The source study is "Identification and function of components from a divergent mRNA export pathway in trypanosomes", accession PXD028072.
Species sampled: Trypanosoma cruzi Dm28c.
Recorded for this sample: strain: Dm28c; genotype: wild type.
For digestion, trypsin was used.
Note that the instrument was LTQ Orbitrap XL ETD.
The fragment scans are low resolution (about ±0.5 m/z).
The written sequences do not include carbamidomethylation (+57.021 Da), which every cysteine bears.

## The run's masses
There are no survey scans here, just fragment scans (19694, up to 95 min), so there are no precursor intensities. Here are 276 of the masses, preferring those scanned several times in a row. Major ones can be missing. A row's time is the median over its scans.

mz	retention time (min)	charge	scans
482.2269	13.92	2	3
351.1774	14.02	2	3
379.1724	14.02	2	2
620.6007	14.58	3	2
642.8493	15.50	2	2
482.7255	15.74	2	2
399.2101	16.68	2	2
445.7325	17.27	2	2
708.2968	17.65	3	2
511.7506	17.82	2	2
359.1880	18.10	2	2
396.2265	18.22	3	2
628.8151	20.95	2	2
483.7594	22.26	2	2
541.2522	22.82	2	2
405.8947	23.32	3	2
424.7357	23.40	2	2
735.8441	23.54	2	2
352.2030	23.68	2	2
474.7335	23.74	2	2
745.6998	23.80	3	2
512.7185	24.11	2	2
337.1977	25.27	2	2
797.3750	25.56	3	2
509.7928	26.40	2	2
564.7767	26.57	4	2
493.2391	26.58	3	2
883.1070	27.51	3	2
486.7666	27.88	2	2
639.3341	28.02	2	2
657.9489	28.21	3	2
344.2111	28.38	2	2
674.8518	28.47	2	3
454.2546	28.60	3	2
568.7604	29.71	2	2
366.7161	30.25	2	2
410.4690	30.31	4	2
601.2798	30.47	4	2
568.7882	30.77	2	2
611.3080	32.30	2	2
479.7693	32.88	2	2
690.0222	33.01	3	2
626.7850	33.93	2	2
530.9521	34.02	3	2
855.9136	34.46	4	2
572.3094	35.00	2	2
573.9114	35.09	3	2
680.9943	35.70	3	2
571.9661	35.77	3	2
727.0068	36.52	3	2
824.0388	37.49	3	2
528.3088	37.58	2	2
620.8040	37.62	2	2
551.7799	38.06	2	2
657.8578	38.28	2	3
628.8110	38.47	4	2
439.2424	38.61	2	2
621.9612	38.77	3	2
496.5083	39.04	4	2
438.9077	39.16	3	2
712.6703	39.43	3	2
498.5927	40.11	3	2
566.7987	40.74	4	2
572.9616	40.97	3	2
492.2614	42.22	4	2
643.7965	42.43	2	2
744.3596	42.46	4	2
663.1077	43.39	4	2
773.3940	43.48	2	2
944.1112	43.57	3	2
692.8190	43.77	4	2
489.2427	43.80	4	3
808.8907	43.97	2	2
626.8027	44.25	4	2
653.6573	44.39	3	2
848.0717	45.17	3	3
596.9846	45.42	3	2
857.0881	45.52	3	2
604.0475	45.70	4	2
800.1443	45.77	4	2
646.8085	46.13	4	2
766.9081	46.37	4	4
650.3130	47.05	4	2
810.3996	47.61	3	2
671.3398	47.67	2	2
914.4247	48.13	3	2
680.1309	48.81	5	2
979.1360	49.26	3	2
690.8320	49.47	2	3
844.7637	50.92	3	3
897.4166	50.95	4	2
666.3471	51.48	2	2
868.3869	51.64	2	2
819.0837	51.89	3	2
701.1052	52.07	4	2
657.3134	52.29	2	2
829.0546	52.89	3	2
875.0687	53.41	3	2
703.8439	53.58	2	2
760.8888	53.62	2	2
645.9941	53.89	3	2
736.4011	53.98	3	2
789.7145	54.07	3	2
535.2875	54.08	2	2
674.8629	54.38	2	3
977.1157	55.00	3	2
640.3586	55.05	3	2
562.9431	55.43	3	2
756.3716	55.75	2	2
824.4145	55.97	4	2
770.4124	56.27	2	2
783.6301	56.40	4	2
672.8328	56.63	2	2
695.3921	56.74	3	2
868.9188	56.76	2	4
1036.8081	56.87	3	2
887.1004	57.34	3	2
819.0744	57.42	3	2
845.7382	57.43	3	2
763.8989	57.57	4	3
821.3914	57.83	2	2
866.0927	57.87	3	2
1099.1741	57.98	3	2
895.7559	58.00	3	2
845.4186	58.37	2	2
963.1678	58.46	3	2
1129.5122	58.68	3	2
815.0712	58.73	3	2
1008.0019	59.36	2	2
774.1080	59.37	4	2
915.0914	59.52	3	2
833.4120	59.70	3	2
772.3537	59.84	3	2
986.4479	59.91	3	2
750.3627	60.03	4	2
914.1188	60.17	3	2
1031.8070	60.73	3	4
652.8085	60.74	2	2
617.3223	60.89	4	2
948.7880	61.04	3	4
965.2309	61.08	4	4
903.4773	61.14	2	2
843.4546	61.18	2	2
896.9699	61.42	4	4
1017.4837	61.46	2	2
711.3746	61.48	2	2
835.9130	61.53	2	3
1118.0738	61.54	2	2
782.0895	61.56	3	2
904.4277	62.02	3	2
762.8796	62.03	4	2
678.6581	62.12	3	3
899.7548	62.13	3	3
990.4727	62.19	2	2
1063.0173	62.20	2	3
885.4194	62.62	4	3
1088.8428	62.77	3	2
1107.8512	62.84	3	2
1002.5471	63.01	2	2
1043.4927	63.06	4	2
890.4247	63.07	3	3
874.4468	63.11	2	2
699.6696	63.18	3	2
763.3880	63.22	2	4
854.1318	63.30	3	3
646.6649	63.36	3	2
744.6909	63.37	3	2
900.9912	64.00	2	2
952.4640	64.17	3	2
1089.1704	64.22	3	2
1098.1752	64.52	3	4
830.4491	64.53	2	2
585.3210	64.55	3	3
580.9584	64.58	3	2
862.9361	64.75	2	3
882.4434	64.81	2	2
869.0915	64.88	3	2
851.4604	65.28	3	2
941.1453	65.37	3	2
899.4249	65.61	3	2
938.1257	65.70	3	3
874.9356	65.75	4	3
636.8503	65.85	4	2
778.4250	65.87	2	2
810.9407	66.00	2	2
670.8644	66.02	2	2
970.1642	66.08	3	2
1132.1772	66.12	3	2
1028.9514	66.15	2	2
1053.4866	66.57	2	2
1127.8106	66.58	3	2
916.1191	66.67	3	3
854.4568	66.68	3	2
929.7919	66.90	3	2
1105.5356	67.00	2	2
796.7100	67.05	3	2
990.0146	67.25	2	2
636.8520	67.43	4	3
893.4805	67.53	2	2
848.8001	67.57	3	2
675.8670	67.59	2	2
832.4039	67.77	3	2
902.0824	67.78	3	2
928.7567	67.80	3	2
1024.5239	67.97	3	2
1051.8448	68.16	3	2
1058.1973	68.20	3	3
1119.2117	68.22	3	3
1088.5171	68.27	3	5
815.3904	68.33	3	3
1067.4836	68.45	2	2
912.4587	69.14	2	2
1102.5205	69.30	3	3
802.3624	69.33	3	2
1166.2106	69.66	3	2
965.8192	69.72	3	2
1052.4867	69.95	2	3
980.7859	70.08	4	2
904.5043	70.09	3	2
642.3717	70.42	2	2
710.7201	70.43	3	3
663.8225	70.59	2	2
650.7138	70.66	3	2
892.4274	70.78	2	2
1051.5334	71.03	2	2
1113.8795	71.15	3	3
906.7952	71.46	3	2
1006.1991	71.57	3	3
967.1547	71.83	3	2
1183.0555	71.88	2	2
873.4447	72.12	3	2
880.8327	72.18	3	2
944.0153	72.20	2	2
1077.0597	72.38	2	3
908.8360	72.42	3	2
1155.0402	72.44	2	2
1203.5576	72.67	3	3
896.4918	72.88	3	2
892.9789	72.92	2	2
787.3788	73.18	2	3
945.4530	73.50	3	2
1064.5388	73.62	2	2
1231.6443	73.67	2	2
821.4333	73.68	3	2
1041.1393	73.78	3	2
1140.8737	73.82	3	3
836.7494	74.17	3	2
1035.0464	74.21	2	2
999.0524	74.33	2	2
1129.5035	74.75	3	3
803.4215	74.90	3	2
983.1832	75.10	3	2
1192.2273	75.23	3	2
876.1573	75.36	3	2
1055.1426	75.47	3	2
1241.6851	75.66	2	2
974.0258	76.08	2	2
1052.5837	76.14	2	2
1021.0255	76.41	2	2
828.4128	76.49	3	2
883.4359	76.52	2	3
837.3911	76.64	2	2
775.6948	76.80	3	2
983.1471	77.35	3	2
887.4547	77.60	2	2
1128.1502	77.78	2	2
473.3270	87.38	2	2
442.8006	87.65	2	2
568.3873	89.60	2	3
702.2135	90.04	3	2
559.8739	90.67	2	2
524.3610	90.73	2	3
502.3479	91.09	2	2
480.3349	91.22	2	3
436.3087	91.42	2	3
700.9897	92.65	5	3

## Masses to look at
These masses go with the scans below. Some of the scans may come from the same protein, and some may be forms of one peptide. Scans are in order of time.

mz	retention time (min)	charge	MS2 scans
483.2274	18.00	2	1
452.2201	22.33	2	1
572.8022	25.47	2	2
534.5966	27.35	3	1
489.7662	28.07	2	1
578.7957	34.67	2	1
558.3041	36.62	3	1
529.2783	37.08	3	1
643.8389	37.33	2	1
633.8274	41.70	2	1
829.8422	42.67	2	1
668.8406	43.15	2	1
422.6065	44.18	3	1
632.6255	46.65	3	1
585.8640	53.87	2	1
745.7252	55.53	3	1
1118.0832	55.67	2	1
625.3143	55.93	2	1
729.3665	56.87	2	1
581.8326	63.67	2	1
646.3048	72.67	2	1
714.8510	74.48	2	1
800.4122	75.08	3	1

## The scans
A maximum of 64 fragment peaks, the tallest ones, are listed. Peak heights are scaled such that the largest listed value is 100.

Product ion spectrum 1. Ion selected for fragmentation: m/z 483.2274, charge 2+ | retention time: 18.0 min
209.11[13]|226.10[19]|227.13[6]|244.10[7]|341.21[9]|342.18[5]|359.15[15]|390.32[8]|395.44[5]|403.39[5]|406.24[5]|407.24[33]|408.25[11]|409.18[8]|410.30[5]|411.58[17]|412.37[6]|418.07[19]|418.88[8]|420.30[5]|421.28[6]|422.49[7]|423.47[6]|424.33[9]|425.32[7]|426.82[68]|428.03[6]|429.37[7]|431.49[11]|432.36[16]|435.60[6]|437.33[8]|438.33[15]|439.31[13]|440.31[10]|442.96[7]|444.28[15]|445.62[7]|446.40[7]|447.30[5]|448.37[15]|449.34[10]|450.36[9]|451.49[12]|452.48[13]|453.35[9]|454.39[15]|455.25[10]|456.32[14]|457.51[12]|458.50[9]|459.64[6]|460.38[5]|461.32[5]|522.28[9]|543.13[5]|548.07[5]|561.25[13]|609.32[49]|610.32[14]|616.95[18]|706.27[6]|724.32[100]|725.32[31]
Peptide: unidentified

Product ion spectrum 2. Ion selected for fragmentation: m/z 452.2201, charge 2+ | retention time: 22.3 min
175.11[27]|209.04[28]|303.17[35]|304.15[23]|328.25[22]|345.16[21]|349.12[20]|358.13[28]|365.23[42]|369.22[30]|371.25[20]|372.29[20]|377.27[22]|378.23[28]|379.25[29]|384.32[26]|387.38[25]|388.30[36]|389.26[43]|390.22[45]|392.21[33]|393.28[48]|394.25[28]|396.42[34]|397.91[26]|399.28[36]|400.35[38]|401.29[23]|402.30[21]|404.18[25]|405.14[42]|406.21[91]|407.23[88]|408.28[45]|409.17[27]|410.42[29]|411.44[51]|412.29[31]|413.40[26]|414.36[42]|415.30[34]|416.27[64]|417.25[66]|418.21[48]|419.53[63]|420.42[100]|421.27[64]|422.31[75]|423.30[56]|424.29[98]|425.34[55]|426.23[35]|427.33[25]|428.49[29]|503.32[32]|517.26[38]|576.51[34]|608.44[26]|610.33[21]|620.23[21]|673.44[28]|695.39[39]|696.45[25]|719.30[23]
Peptide: HAGASDAFK (0.45); alternatively other (0.55)
From: J domain-containing protein (TCDM_06560, V5BGE9), if the peptide is right
Identified fragments: [(424.29, "b5"), (365.23, "y3"), (695.39, "y7"), (209.04, "b2"), (610.33, "b7")]

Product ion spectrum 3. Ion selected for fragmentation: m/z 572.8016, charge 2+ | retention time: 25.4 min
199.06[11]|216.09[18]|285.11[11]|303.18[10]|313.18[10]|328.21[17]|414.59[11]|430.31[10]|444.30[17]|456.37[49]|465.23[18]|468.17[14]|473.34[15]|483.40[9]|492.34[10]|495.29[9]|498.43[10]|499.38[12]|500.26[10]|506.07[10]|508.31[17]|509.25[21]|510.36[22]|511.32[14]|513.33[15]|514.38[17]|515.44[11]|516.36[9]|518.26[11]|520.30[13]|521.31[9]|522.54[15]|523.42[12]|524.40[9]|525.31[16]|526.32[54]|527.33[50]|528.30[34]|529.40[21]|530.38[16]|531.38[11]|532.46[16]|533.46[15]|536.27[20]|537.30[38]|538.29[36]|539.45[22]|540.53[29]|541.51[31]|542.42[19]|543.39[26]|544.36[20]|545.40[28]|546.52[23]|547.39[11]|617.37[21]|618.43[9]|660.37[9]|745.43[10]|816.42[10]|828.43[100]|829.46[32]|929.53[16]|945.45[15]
Peptide: VVEAGGSDAALR (0.70); alternatively other (0.30)
From: SBDS-like protein (C3747_225g40, A0A2V2VR10), if the peptide is right
Identified fragments: [(456.37, "b5"), (545.40, "y5"), (328.21, "b3"), (513.33, "b6"), (199.06, "b2"), (430.31, "y4"), (495.29, "b6-H2O")]

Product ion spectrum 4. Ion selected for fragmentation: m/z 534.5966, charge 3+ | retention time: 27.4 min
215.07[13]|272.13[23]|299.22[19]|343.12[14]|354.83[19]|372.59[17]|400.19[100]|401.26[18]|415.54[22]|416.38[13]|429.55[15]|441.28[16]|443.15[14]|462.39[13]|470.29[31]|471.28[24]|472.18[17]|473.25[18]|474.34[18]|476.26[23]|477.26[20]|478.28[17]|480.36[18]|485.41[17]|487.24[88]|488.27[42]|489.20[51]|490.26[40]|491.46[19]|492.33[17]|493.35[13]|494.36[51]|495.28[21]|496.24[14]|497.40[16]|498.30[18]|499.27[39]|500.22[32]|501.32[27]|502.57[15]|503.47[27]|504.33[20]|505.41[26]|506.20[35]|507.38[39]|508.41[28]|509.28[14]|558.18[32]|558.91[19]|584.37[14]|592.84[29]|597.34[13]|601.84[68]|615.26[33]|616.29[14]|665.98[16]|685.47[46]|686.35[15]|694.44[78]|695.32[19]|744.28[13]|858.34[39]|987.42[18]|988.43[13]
Peptide: TLEKDDGVEQSGAPR (0.99)
From: Retrotransposon hot spot (RHS) protein (TCDM_10966, V5D1U9)
Identified fragments: [(400.19, "y4"), (487.24, "y5"), (694.44, "y13(2+)"), (601.84, "b11(2+)"), (494.36, "b9(2+)"), (858.34, "b8"), (615.26, "y6"), (558.18, "b10(2+)"), (592.84, "b11-H2O(2+)"), (272.13, "y2"), (987.42, "b9"), (401.26, "y4 iso1"), (372.59, "y7(2+)"), (665.98, "b13(2+)"), (343.12, "y3"), (616.29, "y6 iso1"), (215.07, "b2"), (988.43, "b9 iso1"), (744.28, "y7")]

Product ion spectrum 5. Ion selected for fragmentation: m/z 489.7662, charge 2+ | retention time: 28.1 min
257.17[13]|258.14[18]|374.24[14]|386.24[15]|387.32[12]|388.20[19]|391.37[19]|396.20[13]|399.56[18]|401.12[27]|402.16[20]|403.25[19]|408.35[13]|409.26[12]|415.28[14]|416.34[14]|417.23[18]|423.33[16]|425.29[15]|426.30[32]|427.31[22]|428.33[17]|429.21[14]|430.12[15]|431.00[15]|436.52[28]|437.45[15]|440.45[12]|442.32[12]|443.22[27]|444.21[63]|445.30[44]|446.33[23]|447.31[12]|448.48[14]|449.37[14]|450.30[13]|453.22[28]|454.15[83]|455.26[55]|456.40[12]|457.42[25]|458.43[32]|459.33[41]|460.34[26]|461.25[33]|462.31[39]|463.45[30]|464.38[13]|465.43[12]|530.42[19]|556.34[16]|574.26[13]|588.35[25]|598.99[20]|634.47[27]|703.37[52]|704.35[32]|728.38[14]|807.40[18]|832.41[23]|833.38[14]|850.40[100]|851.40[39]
Peptide: KFDEALQK (0.98)
From: Stress-induced protein sti1 (TCDM_07494, V5AUF3)
Identified fragments: [(850.40, "y7"), (703.37, "y6"), (459.33, "y4"), (851.40, "y7 iso1"), (588.35, "y5"), (832.41, "b7"), (388.20, "y3"), (258.14, "b2-H2O or y2-NH3"), (374.24, "b3-NH3"), (574.26, "b5-NH3"), (257.17, "y2-H2O")]

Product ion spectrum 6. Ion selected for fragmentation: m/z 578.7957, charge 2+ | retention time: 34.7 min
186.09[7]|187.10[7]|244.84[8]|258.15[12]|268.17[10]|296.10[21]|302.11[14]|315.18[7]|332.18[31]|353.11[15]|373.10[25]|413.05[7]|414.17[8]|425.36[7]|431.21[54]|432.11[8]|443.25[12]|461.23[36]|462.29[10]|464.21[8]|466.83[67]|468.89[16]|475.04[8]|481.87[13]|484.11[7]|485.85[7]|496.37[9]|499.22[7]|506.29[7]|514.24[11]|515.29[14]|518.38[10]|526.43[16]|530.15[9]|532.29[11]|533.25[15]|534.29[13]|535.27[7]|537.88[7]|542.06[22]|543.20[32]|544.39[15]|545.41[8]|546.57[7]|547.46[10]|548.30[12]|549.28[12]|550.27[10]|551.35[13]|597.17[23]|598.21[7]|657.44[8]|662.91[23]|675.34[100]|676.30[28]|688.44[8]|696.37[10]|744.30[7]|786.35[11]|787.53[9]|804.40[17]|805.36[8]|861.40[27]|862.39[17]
Peptide: [Gln->pyro-Glu]-QLAGEDVEGKK (0.99)
From: ER membrane protein complex subunit 7 beta-sandwich domain-containing protein (C4B63_8g505, A0A2V2VU91)
Identified fragments: [(675.34, "y6"), (466.83, "y9(2+)"), (431.21, "y8(2+)"), (461.23, "y4"), (332.18, "y3"), (676.30, "y6 iso1"), (861.40, "y8"), (597.17, "b6"), (296.10, "b3"), (804.40, "y7"), (862.39, "y8 iso1"), (353.11, "b4"), (443.25, "y4-H2O"), (258.15, "y2-NH3"), (786.35, "y7-H2O"), (696.37, "b7"), (462.29, "y4 iso1"), (268.17, "a3"), (805.36, "y7 iso1"), (657.44, "y6-H2O"), (464.21, "b5-H2O"), (598.21, "b6 iso1"), (315.18, "y3-NH3")]

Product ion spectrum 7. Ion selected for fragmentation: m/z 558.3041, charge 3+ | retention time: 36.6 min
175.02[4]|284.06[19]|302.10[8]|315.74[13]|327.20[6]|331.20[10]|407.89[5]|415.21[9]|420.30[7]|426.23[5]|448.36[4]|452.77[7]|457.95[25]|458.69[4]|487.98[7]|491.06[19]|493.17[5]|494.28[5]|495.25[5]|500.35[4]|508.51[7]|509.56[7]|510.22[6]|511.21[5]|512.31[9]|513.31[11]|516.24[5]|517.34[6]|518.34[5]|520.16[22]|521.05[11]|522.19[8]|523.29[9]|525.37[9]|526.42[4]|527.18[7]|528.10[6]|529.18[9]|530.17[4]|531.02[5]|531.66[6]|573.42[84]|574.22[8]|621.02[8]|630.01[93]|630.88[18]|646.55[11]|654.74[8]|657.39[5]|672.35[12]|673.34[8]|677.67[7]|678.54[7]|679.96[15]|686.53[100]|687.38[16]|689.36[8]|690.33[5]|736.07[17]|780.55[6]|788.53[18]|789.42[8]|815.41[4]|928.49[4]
Peptide: DSVLIGNKTDLADRR (0.99)
From: Ras-related protein Rab-7b (TCDM_00086, V5C2R1)
Identified fragments: [(686.53, "y12(2+)"), (630.01, "y11(2+)"), (573.42, "y10(2+)"), (457.95, "y12(3+)"), (520.16, "y14(3+)"), (491.06, "y13(3+)"), (284.06, "b3-H2O"), (736.07, "y13(2+)"), (315.74, "y5(2+)"), (513.31, "b10-H2O(2+)"), (331.20, "y2"), (415.21, "b4"), (621.02, "y11-H2O(2+)"), (302.10, "b3"), (487.98, "y8(2+)"), (517.34, "y4"), (928.49, "b9")]

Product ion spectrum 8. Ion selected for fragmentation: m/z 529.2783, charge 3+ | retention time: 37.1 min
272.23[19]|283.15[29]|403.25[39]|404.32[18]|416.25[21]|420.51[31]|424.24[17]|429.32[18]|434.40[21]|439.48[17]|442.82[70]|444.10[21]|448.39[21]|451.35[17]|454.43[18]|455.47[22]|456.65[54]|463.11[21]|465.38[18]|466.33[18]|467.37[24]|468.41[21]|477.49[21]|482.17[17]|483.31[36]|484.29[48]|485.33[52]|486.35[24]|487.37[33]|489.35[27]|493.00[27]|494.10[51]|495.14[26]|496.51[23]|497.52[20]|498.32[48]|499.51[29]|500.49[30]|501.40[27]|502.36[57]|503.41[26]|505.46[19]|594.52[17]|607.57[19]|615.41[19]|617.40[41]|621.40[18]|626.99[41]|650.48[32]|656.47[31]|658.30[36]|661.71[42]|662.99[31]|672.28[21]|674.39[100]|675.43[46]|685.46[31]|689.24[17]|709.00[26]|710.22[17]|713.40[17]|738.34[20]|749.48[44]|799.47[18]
Peptide: LKDAQENLGDVEVR (0.99)
From: Proteasome regulatory non-ATPase subunit 7 (TCDM_05794, V5AXY2)
Identified fragments: [(674.39, "y6"), (502.36, "y4"), (456.65, "b8(2+)"), (485.33, "b9(2+)"), (675.43, "y6 iso1"), (617.40, "y5"), (403.25, "y3"), (685.46, "b6"), (503.41, "y4 iso1"), (615.41, "y11(2+)"), (799.47, "b7"), (451.35, "y8(2+)")]

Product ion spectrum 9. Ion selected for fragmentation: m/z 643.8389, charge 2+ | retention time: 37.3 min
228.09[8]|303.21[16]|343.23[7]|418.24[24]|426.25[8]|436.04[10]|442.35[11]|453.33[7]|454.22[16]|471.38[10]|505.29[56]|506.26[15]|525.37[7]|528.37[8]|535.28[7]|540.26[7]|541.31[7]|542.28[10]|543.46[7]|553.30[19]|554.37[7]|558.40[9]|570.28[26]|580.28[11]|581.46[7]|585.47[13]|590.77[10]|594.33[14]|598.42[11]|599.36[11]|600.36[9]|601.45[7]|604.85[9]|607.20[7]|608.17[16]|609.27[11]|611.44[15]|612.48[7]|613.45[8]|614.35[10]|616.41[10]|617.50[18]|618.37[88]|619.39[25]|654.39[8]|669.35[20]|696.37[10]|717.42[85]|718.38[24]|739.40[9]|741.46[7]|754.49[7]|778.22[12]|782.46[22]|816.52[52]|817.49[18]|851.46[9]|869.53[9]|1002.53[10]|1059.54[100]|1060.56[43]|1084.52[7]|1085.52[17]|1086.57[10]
Peptide: VQGGEVVLSN[Deamidated]GAR (0.98)
From: ER membrane protein complex subunit 7 beta-sandwich domain-containing protein (C4B63_8g505, A0A2V2VU91)
Identified fragments: [(1059.54, "y11"), (618.37, "y6"), (717.42, "y7"), (505.29, "y5"), (816.52, "y8"), (1060.56, "y11 iso1"), (570.28, "b6"), (619.39, "y6 iso1"), (418.24, "y4"), (718.38, "y7 iso1"), (782.46, "b8"), (669.35, "b7"), (553.30, "b6-NH3"), (817.49, "y8 iso1"), (454.22, "b5-NH3"), (303.21, "y3"), (506.26, "y5 iso1"), (594.33, "y12(2+)"), (471.38, "b5"), (1002.53, "y10"), (542.28, "a6"), (869.53, "b9"), (851.46, "b9-H2O"), (228.09, "b2"), (1084.52, "a12"), (554.37, "b6-NH3 iso1"), (754.49, "a8"), (453.33, "b5-H2O")]

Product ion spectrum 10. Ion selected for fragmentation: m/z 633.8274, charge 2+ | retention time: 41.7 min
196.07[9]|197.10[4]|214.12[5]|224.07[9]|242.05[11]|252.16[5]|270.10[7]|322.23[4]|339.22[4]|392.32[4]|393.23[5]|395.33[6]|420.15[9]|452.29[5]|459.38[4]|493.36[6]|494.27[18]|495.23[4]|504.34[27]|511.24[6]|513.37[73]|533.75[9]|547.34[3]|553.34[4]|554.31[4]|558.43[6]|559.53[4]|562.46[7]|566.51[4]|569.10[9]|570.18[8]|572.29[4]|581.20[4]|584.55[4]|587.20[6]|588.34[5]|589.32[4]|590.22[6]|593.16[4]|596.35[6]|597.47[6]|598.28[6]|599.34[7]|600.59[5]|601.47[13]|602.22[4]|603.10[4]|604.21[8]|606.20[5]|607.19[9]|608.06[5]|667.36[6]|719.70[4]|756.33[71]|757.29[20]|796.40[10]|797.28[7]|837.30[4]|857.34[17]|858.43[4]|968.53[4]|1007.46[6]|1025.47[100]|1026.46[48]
Peptide: QLPATPTYYGR (0.99)
From: ER membrane protein complex subunit 7 beta-sandwich domain-containing protein (C4B63_8g505, A0A2V2VU91)
Identified fragments: [(1025.47, "y9"), (513.37, "y9(2+)"), (756.33, "y6"), (1026.46, "y9 iso1"), (504.34, "y9-H2O(2+)"), (757.29, "y6 iso1"), (494.27, "b5-NH3"), (857.34, "y7"), (242.05, "b2"), (224.07, "b2-H2O"), (420.15, "y7-H2O(2+)"), (590.22, "b6-H2O"), (493.36, "b5-H2O"), (395.33, "y3"), (511.24, "b5"), (393.23, "b4-NH3"), (392.32, "b4-H2O"), (322.23, "b3-NH3"), (495.23, "b5-NH3 iso1"), (858.43, "y7 iso1"), (339.22, "b3")]

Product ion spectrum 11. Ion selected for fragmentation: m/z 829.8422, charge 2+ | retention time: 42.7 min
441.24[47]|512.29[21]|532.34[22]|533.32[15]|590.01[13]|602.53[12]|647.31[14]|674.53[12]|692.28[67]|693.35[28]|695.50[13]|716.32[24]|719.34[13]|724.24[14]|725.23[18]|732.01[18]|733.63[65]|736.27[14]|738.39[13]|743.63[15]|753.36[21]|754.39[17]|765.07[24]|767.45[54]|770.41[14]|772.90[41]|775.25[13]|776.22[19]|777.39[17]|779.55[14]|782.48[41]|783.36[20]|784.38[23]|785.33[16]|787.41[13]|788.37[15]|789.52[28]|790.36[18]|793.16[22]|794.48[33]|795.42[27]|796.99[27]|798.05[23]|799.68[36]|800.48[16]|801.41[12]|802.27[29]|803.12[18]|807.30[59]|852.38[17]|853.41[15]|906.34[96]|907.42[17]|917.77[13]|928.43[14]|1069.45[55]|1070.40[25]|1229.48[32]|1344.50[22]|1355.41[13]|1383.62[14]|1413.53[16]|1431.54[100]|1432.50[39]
Peptide: NISDCYVDCEVER (0.99)
From: Retrotransposon hot spot (RHS) protein (TCDM_10966, V5D1U9)
Identified fragments: [(1431.54, "y11"), (906.34, "y7"), (692.28, "y5"), (807.30, "y6"), (1069.45, "y8"), (772.90, "y12(2+)"), (1432.50, "y11 iso1"), (1229.48, "y9"), (693.35, "y5 iso1"), (1070.40, "y8 iso1"), (716.32, "y11(2+)"), (1344.50, "y10"), (532.34, "y4"), (753.36, "b6"), (725.23, "a6"), (907.42, "y7 iso1"), (852.38, "b7"), (1413.53, "y11-H2O"), (736.27, "b6-NH3"), (1355.41, "b11")]

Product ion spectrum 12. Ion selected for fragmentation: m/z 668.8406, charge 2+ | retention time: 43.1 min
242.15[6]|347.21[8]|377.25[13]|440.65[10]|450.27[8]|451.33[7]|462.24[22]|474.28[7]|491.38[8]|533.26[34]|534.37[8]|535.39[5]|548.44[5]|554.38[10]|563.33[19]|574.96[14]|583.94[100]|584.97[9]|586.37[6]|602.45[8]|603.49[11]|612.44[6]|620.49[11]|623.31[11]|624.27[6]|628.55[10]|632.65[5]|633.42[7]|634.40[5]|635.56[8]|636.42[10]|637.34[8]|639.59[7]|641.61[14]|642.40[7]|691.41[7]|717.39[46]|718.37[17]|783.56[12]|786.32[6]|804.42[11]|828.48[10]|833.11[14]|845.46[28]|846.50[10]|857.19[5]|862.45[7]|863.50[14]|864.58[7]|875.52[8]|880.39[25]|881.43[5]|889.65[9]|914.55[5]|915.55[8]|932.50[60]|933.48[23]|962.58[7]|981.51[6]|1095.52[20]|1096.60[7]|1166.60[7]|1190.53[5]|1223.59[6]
Peptide: LGAYSQALADAEK (0.99)
From: Stress-induced protein sti1 (TCDM_07494, V5AUF3)
Identified fragments: [(583.94, "y11(2+)"), (932.50, "y9"), (717.39, "y7"), (533.26, "y5"), (845.46, "y8"), (933.48, "y9 iso1"), (462.24, "y4"), (1095.52, "y10"), (718.37, "y7 iso1"), (574.96, "y11-H2O(2+)"), (377.25, "a4"), (804.42, "b8"), (846.50, "y8 iso1"), (828.48, "y8-NH3"), (534.37, "y5 iso1"), (347.21, "y3"), (602.45, "b6-H2O"), (875.52, "b9"), (915.55, "y9-NH3"), (1096.60, "y10 iso1"), (1166.60, "y11"), (474.28, "b5-H2O"), (962.58, "a10"), (691.41, "b7"), (612.44, "y12(2+)"), (242.15, "b3"), (1223.59, "y12"), (914.55, "y9-H2O"), (1190.53, "b12"), (548.44, "y10(2+)")]

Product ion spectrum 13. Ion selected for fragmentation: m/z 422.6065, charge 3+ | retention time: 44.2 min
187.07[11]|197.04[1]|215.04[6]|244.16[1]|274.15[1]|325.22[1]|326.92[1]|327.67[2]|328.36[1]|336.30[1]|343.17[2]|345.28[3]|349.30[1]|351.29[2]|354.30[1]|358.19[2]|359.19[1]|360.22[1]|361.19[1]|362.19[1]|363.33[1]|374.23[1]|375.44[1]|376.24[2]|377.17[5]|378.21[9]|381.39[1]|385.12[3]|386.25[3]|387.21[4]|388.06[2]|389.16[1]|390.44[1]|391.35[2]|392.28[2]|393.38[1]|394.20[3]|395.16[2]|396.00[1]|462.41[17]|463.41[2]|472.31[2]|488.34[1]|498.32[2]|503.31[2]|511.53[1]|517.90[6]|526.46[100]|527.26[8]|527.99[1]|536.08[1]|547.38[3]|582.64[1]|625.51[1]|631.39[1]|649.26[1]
Peptide: TIQGIVRPIIR (0.99)
From: ER membrane protein complex subunit 7 beta-sandwich domain-containing protein (C4B63_8g505, A0A2V2VU91)
Identified fragments: [(526.46, "y9(2+)"), (462.41, "y8(2+)"), (187.07, "a2"), (215.04, "b2"), (377.17, "y6(2+)"), (343.17, "b3")]

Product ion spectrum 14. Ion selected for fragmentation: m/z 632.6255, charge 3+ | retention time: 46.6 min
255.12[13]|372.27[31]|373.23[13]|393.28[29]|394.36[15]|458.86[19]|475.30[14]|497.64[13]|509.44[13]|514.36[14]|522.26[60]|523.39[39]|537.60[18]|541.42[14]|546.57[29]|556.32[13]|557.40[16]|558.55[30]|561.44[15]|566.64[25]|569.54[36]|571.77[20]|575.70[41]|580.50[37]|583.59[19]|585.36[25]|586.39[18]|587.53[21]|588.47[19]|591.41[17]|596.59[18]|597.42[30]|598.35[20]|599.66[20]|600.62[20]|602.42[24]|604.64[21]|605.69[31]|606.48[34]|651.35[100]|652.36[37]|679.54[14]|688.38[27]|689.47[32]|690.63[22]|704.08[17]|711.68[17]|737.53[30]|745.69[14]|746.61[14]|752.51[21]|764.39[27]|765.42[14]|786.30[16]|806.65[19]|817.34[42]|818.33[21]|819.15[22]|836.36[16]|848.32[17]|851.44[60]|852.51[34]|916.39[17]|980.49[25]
Peptide: SDKGDGEQVESLEEFAR (0.99)
From: Uncharacterized protein (ECC02_008661, A0A7J6XVC5)
Identified fragments: [(651.35, "y5"), (851.44, "y7"), (522.26, "y4"), (817.34, "b8"), (652.36, "y5 iso1"), (852.51, "y7 iso1"), (393.28, "y3"), (764.39, "y6"), (980.49, "y8"), (752.51, "b14(2+)"), (604.64, "y10(2+)"), (818.33, "b8 iso1"), (458.86, "b9(2+)"), (916.39, "b9"), (514.36, "b10-H2O(2+)"), (765.42, "y6 iso1")]

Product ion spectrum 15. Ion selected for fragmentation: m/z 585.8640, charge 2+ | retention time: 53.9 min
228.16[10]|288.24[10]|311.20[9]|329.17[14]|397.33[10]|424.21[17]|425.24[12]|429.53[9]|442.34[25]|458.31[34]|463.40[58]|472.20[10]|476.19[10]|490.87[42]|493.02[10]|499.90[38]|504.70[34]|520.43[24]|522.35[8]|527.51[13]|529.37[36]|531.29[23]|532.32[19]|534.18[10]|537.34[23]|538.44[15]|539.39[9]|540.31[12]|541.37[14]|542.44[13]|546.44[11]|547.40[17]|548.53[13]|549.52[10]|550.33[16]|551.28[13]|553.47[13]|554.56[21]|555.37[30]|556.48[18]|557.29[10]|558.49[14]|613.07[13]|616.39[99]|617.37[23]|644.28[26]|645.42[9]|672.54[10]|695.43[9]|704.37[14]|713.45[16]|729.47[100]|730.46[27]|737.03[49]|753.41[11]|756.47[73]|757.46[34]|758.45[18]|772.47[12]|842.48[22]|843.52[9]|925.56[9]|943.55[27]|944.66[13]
Peptide: INTLISAGIIR (0.99)
From: Stress-induced protein sti1 (TCDM_07494, V5AUF3)
Identified fragments: [(729.47, "y7"), (616.39, "y6"), (529.37, "y5"), (458.31, "y4"), (555.37, "b5"), (730.46, "y7 iso1"), (943.55, "y9"), (442.34, "b4"), (617.37, "y6 iso1"), (537.34, "b5-H2O"), (842.48, "y8"), (424.21, "b4-H2O"), (713.45, "b7"), (329.17, "b3"), (944.66, "y9 iso1"), (753.41, "b8-NH3"), (228.16, "b2"), (288.24, "y2"), (695.43, "b7-H2O"), (925.56, "y9-H2O"), (311.20, "b3-H2O"), (843.52, "y8 iso1")]

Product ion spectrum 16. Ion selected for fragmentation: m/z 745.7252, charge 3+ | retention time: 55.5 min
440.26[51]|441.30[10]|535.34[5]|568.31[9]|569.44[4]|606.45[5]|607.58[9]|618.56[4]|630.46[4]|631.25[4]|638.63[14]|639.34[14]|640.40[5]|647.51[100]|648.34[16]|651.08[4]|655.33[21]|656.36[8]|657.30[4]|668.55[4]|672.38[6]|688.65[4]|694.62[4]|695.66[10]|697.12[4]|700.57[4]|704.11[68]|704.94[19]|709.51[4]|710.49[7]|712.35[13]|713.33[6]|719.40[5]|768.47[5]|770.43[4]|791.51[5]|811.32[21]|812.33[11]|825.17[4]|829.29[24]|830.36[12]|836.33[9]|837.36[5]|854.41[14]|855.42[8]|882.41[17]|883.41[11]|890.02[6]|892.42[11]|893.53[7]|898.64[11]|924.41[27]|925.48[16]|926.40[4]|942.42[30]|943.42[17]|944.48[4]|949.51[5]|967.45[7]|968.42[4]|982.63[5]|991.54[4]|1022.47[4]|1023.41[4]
Peptide: ATVDEDVVLPQSVNLSQPAPR (0.99)
From: Ras-related protein Rab-7b (TCDM_00086, V5C2R1)
Identified fragments: [(647.51, "y12(2+)"), (704.11, "y13(2+)"), (440.26, "y4"), (942.42, "b9"), (924.41, "b9-H2O"), (829.29, "b8"), (811.32, "b8-H2O"), (655.33, "y6"), (943.42, "b9 iso1"), (882.41, "y8"), (925.48, "b9-H2O iso1"), (712.35, "b7-H2O"), (830.36, "b8 iso1"), (898.64, "b17(2+)"), (812.33, "b8-H2O iso1"), (883.41, "y8 iso1"), (441.30, "y4 iso1"), (568.31, "y5"), (656.36, "y6 iso1"), (713.33, "b7-H2O iso1"), (768.47, "y7"), (631.25, "b6"), (569.44, "y5 iso1")]

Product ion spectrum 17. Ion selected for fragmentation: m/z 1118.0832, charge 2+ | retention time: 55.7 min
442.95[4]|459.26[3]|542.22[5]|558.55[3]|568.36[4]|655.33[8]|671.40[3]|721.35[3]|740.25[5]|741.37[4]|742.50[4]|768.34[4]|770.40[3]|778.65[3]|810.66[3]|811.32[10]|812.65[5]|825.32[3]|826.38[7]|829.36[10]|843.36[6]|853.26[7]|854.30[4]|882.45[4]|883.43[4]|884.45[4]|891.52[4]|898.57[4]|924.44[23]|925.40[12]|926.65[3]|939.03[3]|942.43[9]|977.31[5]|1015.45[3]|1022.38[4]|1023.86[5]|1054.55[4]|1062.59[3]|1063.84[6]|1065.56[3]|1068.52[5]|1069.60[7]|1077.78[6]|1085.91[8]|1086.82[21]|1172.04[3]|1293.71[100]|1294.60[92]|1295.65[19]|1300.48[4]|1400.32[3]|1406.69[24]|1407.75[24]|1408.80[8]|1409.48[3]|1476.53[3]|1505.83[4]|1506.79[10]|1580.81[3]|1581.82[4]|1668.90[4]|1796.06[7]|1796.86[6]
Same neutral mass as scan 16, in a different charge state and at about the same time. Shared peaks include scan 16's b8, b9, y5, y6, y7 and y8.
Peptide: ATVDEDVVLPQSVNLSQPAPR (0.99)
From: Ras-related protein Rab-7b (TCDM_00086, V5C2R1)
Identified fragments: [(1293.71, "y12"), (1294.60, "y12 iso1"), (1406.69, "y13"), (1407.75, "y13 iso1"), (924.44, "b9-H2O"), (925.40, "b9-H2O iso1"), (811.32, "b8-H2O"), (829.36, "b8"), (942.43, "b9"), (655.33, "y6"), (1068.52, "y10"), (568.36, "y5"), (768.34, "y7"), (1505.83, "y14"), (882.45, "y8"), (1581.82, "b15 iso1"), (1580.81, "b15")]

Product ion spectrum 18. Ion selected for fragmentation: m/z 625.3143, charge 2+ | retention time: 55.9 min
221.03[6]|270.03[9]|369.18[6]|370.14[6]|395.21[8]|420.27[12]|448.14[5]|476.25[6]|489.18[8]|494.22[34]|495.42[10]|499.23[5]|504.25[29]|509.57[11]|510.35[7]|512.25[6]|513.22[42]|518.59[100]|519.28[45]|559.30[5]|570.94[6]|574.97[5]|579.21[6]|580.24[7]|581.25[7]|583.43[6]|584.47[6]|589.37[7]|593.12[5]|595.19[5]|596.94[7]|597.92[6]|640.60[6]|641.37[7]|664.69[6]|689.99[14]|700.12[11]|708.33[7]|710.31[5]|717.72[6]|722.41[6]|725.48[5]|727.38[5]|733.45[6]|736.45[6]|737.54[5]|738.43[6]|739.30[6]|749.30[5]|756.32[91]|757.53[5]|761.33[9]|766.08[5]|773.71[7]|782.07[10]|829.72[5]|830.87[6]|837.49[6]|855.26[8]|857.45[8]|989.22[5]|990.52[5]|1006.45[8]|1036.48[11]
Against scan 10, this peptide measures about 17.03 Da lighter. Shared peaks include that scan's y3, y6, y7 and y9(2+). Shifted by that mass: scan 10's b5 to 494.22.
Peptide: [Gln->pyro-Glu]-QLPATPTYYGR (0.90)
From: ER membrane protein complex subunit 7 beta-sandwich domain-containing protein (C4B63_8g505, A0A2V2VU91)
Identified fragments: [(756.32, "y6"), (513.22, "y9(2+)"), (494.22, "b5"), (504.25, "y9-H2O(2+)"), (420.27, "y7-H2O(2+)"), (495.42, "b5 iso1"), (857.45, "y7"), (395.21, "y3"), (641.37, "y5-H2O"), (738.43, "y6-H2O"), (476.25, "b5-H2O")]

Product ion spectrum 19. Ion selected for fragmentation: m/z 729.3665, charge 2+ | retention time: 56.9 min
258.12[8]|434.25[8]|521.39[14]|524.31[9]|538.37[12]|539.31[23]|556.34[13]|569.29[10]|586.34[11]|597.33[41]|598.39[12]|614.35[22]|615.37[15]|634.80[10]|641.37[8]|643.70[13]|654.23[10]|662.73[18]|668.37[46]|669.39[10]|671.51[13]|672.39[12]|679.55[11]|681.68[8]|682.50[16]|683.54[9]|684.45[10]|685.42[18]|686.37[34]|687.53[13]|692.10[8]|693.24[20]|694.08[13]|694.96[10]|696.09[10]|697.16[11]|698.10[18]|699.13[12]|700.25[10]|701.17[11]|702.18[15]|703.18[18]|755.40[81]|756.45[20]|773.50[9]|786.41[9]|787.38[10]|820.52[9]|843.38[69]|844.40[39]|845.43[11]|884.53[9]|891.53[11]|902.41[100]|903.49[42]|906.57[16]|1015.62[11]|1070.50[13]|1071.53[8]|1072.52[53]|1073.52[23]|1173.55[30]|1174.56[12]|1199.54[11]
Peptide: GNLTGLFSAYEGTK (0.99)
From: Retrotransposon hot spot (RHS) protein (TCDM_10966, V5D1U9)
Identified fragments: [(902.41, "y8"), (755.40, "y7"), (843.38, "b9-H2O"), (1072.52, "y10"), (668.37, "y6"), (903.49, "y8 iso1"), (597.33, "y5"), (844.40, "b9-H2O iso1"), (686.37, "b7-NH3"), (1173.55, "y11"), (539.31, "b6-NH3"), (1073.52, "y10 iso1"), (756.45, "y7 iso1"), (703.18, "b7"), (685.42, "b7-H2O"), (556.34, "b6"), (687.53, "b7-NH3 iso1"), (538.37, "b6-H2O"), (1174.56, "y11 iso1"), (598.39, "y5 iso1"), (1015.62, "y9"), (669.39, "y6 iso1"), (434.25, "y4")]

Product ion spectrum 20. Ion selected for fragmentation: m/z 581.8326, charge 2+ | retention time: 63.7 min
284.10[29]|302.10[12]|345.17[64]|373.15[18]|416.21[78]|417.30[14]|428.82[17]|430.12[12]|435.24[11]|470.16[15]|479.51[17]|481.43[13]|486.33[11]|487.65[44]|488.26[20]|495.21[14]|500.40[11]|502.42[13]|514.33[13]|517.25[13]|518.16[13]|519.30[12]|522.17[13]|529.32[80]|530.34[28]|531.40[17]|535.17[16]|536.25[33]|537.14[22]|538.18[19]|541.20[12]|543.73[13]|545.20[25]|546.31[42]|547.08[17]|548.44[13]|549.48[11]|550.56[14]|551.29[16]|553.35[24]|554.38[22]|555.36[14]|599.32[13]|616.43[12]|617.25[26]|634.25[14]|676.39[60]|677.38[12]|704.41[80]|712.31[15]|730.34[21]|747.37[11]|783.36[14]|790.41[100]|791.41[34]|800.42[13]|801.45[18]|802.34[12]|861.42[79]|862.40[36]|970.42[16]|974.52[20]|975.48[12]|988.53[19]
Peptide: STIANFLAGLR (0.99)
From: Uncharacterized protein (TCDM_14313, V5BR15)
Identified fragments: [(790.41, "y7"), (529.32, "y5"), (861.42, "y8"), (416.21, "y4"), (345.17, "y3"), (676.39, "y6"), (487.65, "y9(2+)"), (862.40, "y8 iso1"), (791.41, "y7 iso1"), (284.10, "b3-H2O"), (530.34, "y5 iso1"), (617.25, "b6-NH3"), (730.34, "b7-NH3"), (974.52, "y9"), (988.53, "b10"), (373.15, "b4"), (470.16, "b5-NH3"), (634.25, "b6"), (417.30, "y4 iso1"), (800.42, "b8-H2O"), (975.48, "y9 iso1"), (302.10, "b3"), (677.38, "y6 iso1"), (747.37, "b7")]

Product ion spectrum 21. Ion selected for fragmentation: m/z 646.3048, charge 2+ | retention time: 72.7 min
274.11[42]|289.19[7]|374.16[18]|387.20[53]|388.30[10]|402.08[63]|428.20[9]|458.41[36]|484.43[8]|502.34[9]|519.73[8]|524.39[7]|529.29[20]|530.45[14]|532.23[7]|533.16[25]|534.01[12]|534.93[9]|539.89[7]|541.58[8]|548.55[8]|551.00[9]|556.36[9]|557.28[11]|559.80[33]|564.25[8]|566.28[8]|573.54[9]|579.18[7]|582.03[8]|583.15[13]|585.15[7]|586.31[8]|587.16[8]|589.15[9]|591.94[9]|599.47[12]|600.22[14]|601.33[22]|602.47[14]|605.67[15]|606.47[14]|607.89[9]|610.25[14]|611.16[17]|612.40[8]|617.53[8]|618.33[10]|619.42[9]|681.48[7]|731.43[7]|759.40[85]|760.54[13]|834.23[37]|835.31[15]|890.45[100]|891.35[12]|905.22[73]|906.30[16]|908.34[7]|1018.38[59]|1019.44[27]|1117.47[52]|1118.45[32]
Peptide: [Acetyl]-MDIMDDAAIVR (0.99)
From: J domain-containing protein (TCDM_06560, V5BGE9)
Identified fragments: [(890.45, "y8"), (759.40, "y7"), (905.22, "b8"), (402.08, "b3"), (1018.38, "b9"), (387.20, "y3"), (1117.47, "b10"), (274.11, "y2"), (834.23, "b7"), (458.41, "y4"), (559.80, "y10(2+)"), (1118.45, "y10"), (1019.44, "b9 iso1"), (533.16, "b4"), (529.29, "y5"), (374.16, "a3"), (906.30, "b8 iso1"), (835.31, "b7 iso1"), (760.54, "y7 iso1"), (891.35, "y8 iso1"), (388.30, "y3 iso1"), (502.34, "y9(2+)"), (289.19, "b2")]

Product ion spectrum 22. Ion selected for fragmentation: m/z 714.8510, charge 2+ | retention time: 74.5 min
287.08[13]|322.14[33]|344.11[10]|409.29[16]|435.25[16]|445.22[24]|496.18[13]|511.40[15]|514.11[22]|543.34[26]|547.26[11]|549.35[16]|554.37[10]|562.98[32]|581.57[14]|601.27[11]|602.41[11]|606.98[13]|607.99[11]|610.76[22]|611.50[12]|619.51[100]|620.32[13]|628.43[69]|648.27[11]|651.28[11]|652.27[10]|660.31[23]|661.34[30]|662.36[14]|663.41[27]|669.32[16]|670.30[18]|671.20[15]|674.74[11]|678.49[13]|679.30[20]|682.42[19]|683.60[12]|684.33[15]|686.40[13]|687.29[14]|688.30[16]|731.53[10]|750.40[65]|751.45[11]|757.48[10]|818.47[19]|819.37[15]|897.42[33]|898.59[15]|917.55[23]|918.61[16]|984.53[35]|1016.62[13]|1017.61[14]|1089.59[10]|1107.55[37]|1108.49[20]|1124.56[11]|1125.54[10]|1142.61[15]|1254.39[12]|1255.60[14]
Peptide: [Acetyl]-MLGTSFSNNIFR (0.99)
From: UBX domain-containing protein (C3747_242g32, A0A2V2VMC9)
Identified fragments: [(619.51, "y11-H2O(2+)"), (628.43, "y11(2+)"), (750.40, "y6"), (1107.55, "b10"), (984.53, "y8"), (897.42, "y7"), (322.14, "y2"), (562.98, "y10-H2O(2+)"), (661.34, "b6-H2O"), (663.41, "y5"), (543.34, "y9(2+)"), (445.22, "b4"), (1108.49, "b10 iso1"), (679.30, "b6"), (435.25, "y3"), (549.35, "y4"), (898.59, "y7 iso1"), (1142.61, "y10"), (662.36, "b6-H2O iso1"), (1255.60, "y11"), (287.08, "b2"), (751.45, "y6 iso1"), (1124.56, "y10-H2O"), (651.28, "a6"), (344.11, "b3"), (1089.59, "b10-H2O")]

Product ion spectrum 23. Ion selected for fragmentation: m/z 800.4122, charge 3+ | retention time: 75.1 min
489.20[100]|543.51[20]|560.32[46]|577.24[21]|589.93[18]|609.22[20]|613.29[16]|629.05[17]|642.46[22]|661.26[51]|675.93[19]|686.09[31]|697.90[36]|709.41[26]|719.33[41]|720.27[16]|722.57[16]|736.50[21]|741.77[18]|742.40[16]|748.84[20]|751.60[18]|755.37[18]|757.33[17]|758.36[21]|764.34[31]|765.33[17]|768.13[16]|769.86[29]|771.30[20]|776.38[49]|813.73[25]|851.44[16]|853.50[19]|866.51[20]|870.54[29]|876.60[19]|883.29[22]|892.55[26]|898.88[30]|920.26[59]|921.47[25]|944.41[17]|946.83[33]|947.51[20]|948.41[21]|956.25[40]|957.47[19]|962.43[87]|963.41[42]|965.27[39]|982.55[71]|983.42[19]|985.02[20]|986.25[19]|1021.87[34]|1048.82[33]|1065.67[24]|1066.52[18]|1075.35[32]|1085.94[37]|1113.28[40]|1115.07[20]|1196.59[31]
Peptide: DLELNGQLVTLQIWDTAGQER (0.99)
From: Ras-related protein Rab-7b (TCDM_00086, V5C2R1)
Identified fragments: [(489.20, "y4"), (962.43, "y8"), (982.55, "b9"), (661.26, "y6"), (776.38, "y7"), (560.32, "y5"), (963.41, "y8 iso1"), (719.33, "b13(2+)"), (956.25, "b17(2+)"), (1113.28, "b20(2+)"), (965.27, "y17(2+)"), (1085.94, "y19(2+)"), (1021.87, "y18(2+)"), (1048.82, "b19(2+)"), (1075.35, "y9"), (1196.59, "b11"), (709.41, "y12(2+)"), (758.36, "y7-H2O"), (983.42, "b9 iso1"), (589.93, "b11-H2O(2+)"), (944.41, "y8-H2O"), (742.40, "a7")]

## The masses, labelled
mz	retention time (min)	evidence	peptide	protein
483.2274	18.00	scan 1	unknown	-
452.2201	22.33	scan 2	HAGASDAFK (only a guess)	J domain-containing protein (V5BGE9), if the peptide is right
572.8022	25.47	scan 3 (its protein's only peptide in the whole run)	VVEAGGSDAALR (uncertain)	SBDS-like protein (A0A2V2VR10), if the peptide is right (rests on one peptide)
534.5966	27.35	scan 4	TLEKDDGVEQSGAPR	Retrotransposon hot spot (RHS) protein (V5D1U9)
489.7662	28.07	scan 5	KFDEALQK	Stress-induced protein sti1 (V5AUF3)
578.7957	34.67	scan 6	[Gln->pyro-Glu]-QLAGEDVEGKK	ER membrane protein complex subunit 7 beta-sandwich domain-containing protein (A0A2V2VU91)
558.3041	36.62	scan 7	DSVLIGNKTDLADRR	Ras-related protein Rab-7b (V5C2R1)
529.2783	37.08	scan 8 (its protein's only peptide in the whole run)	LKDAQENLGDVEVR	Proteasome regulatory non-ATPase subunit 7 (V5AXY2) (rests on one peptide)
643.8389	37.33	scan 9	VQGGEVVLSN[Deamidated]GAR	ER membrane protein complex subunit 7 beta-sandwich domain-containing protein (A0A2V2VU91)
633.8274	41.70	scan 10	QLPATPTYYGR	ER membrane protein complex subunit 7 beta-sandwich domain-containing protein (A0A2V2VU91)
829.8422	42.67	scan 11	NISDCYVDCEVER	Retrotransposon hot spot (RHS) protein (V5D1U9)
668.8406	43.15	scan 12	LGAYSQALADAEK	Stress-induced protein sti1 (V5AUF3)
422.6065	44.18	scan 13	TIQGIVRPIIR	ER membrane protein complex subunit 7 beta-sandwich domain-containing protein (A0A2V2VU91)
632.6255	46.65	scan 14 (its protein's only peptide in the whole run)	SDKGDGEQVESLEEFAR	Uncharacterized protein (A0A7J6XVC5) (rests on one peptide)
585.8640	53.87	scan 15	INTLISAGIIR	Stress-induced protein sti1 (V5AUF3)
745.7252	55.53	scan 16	ATVDEDVVLPQSVNLSQPAPR	Ras-related protein Rab-7b (V5C2R1)
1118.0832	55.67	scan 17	ATVDEDVVLPQSVNLSQPAPR	Ras-related protein Rab-7b (V5C2R1)
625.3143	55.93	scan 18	[Gln->pyro-Glu]-QLPATPTYYGR	ER membrane protein complex subunit 7 beta-sandwich domain-containing protein (A0A2V2VU91)
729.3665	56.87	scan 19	GNLTGLFSAYEGTK	Retrotransposon hot spot (RHS) protein (V5D1U9)
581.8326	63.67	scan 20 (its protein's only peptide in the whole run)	STIANFLAGLR	Uncharacterized protein (V5BR15) (rests on one peptide)
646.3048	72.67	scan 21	[Acetyl]-MDIMDDAAIVR	J domain-containing protein (V5BGE9)
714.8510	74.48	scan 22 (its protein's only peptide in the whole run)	[Acetyl]-MLGTSFSNNIFR	UBX domain-containing protein (A0A2V2VMC9) (rests on one peptide)
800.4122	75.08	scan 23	DLELNGQLVTLQIWDTAGQER	Ras-related protein Rab-7b (V5C2R1)

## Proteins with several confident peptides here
- Scans 4, 11 and 19: 3 peptides of Retrotransposon hot spot (RHS) protein (TCDM_10966, V5D1U9). These scans cover residues 375-389, 411-423 and 430-443 of its 924 residues.
- Scans 5, 12 and 15: 3 peptides of Stress-induced protein sti1 (TCDM_07494, V5AUF3). These scans cover residues 248-255, 415-427 and 543-553 of its 556 residues.
- Scans 6, 9, 10, 13 and 18: 4 peptides of ER membrane protein complex subunit 7 beta-sandwich domain-containing protein (C4B63_8g505, A0A2V2VU91). These scans cover residues 55-65, 85-97, 141-151 and 235-245 of its 257 residues.
- Scans 7, 16, 17 and 23: 3 peptides of Ras-related protein Rab-7b (TCDM_00086, V5C2R1). These scans cover residues 193-213, 258-272 and 338-358 of its 366 residues.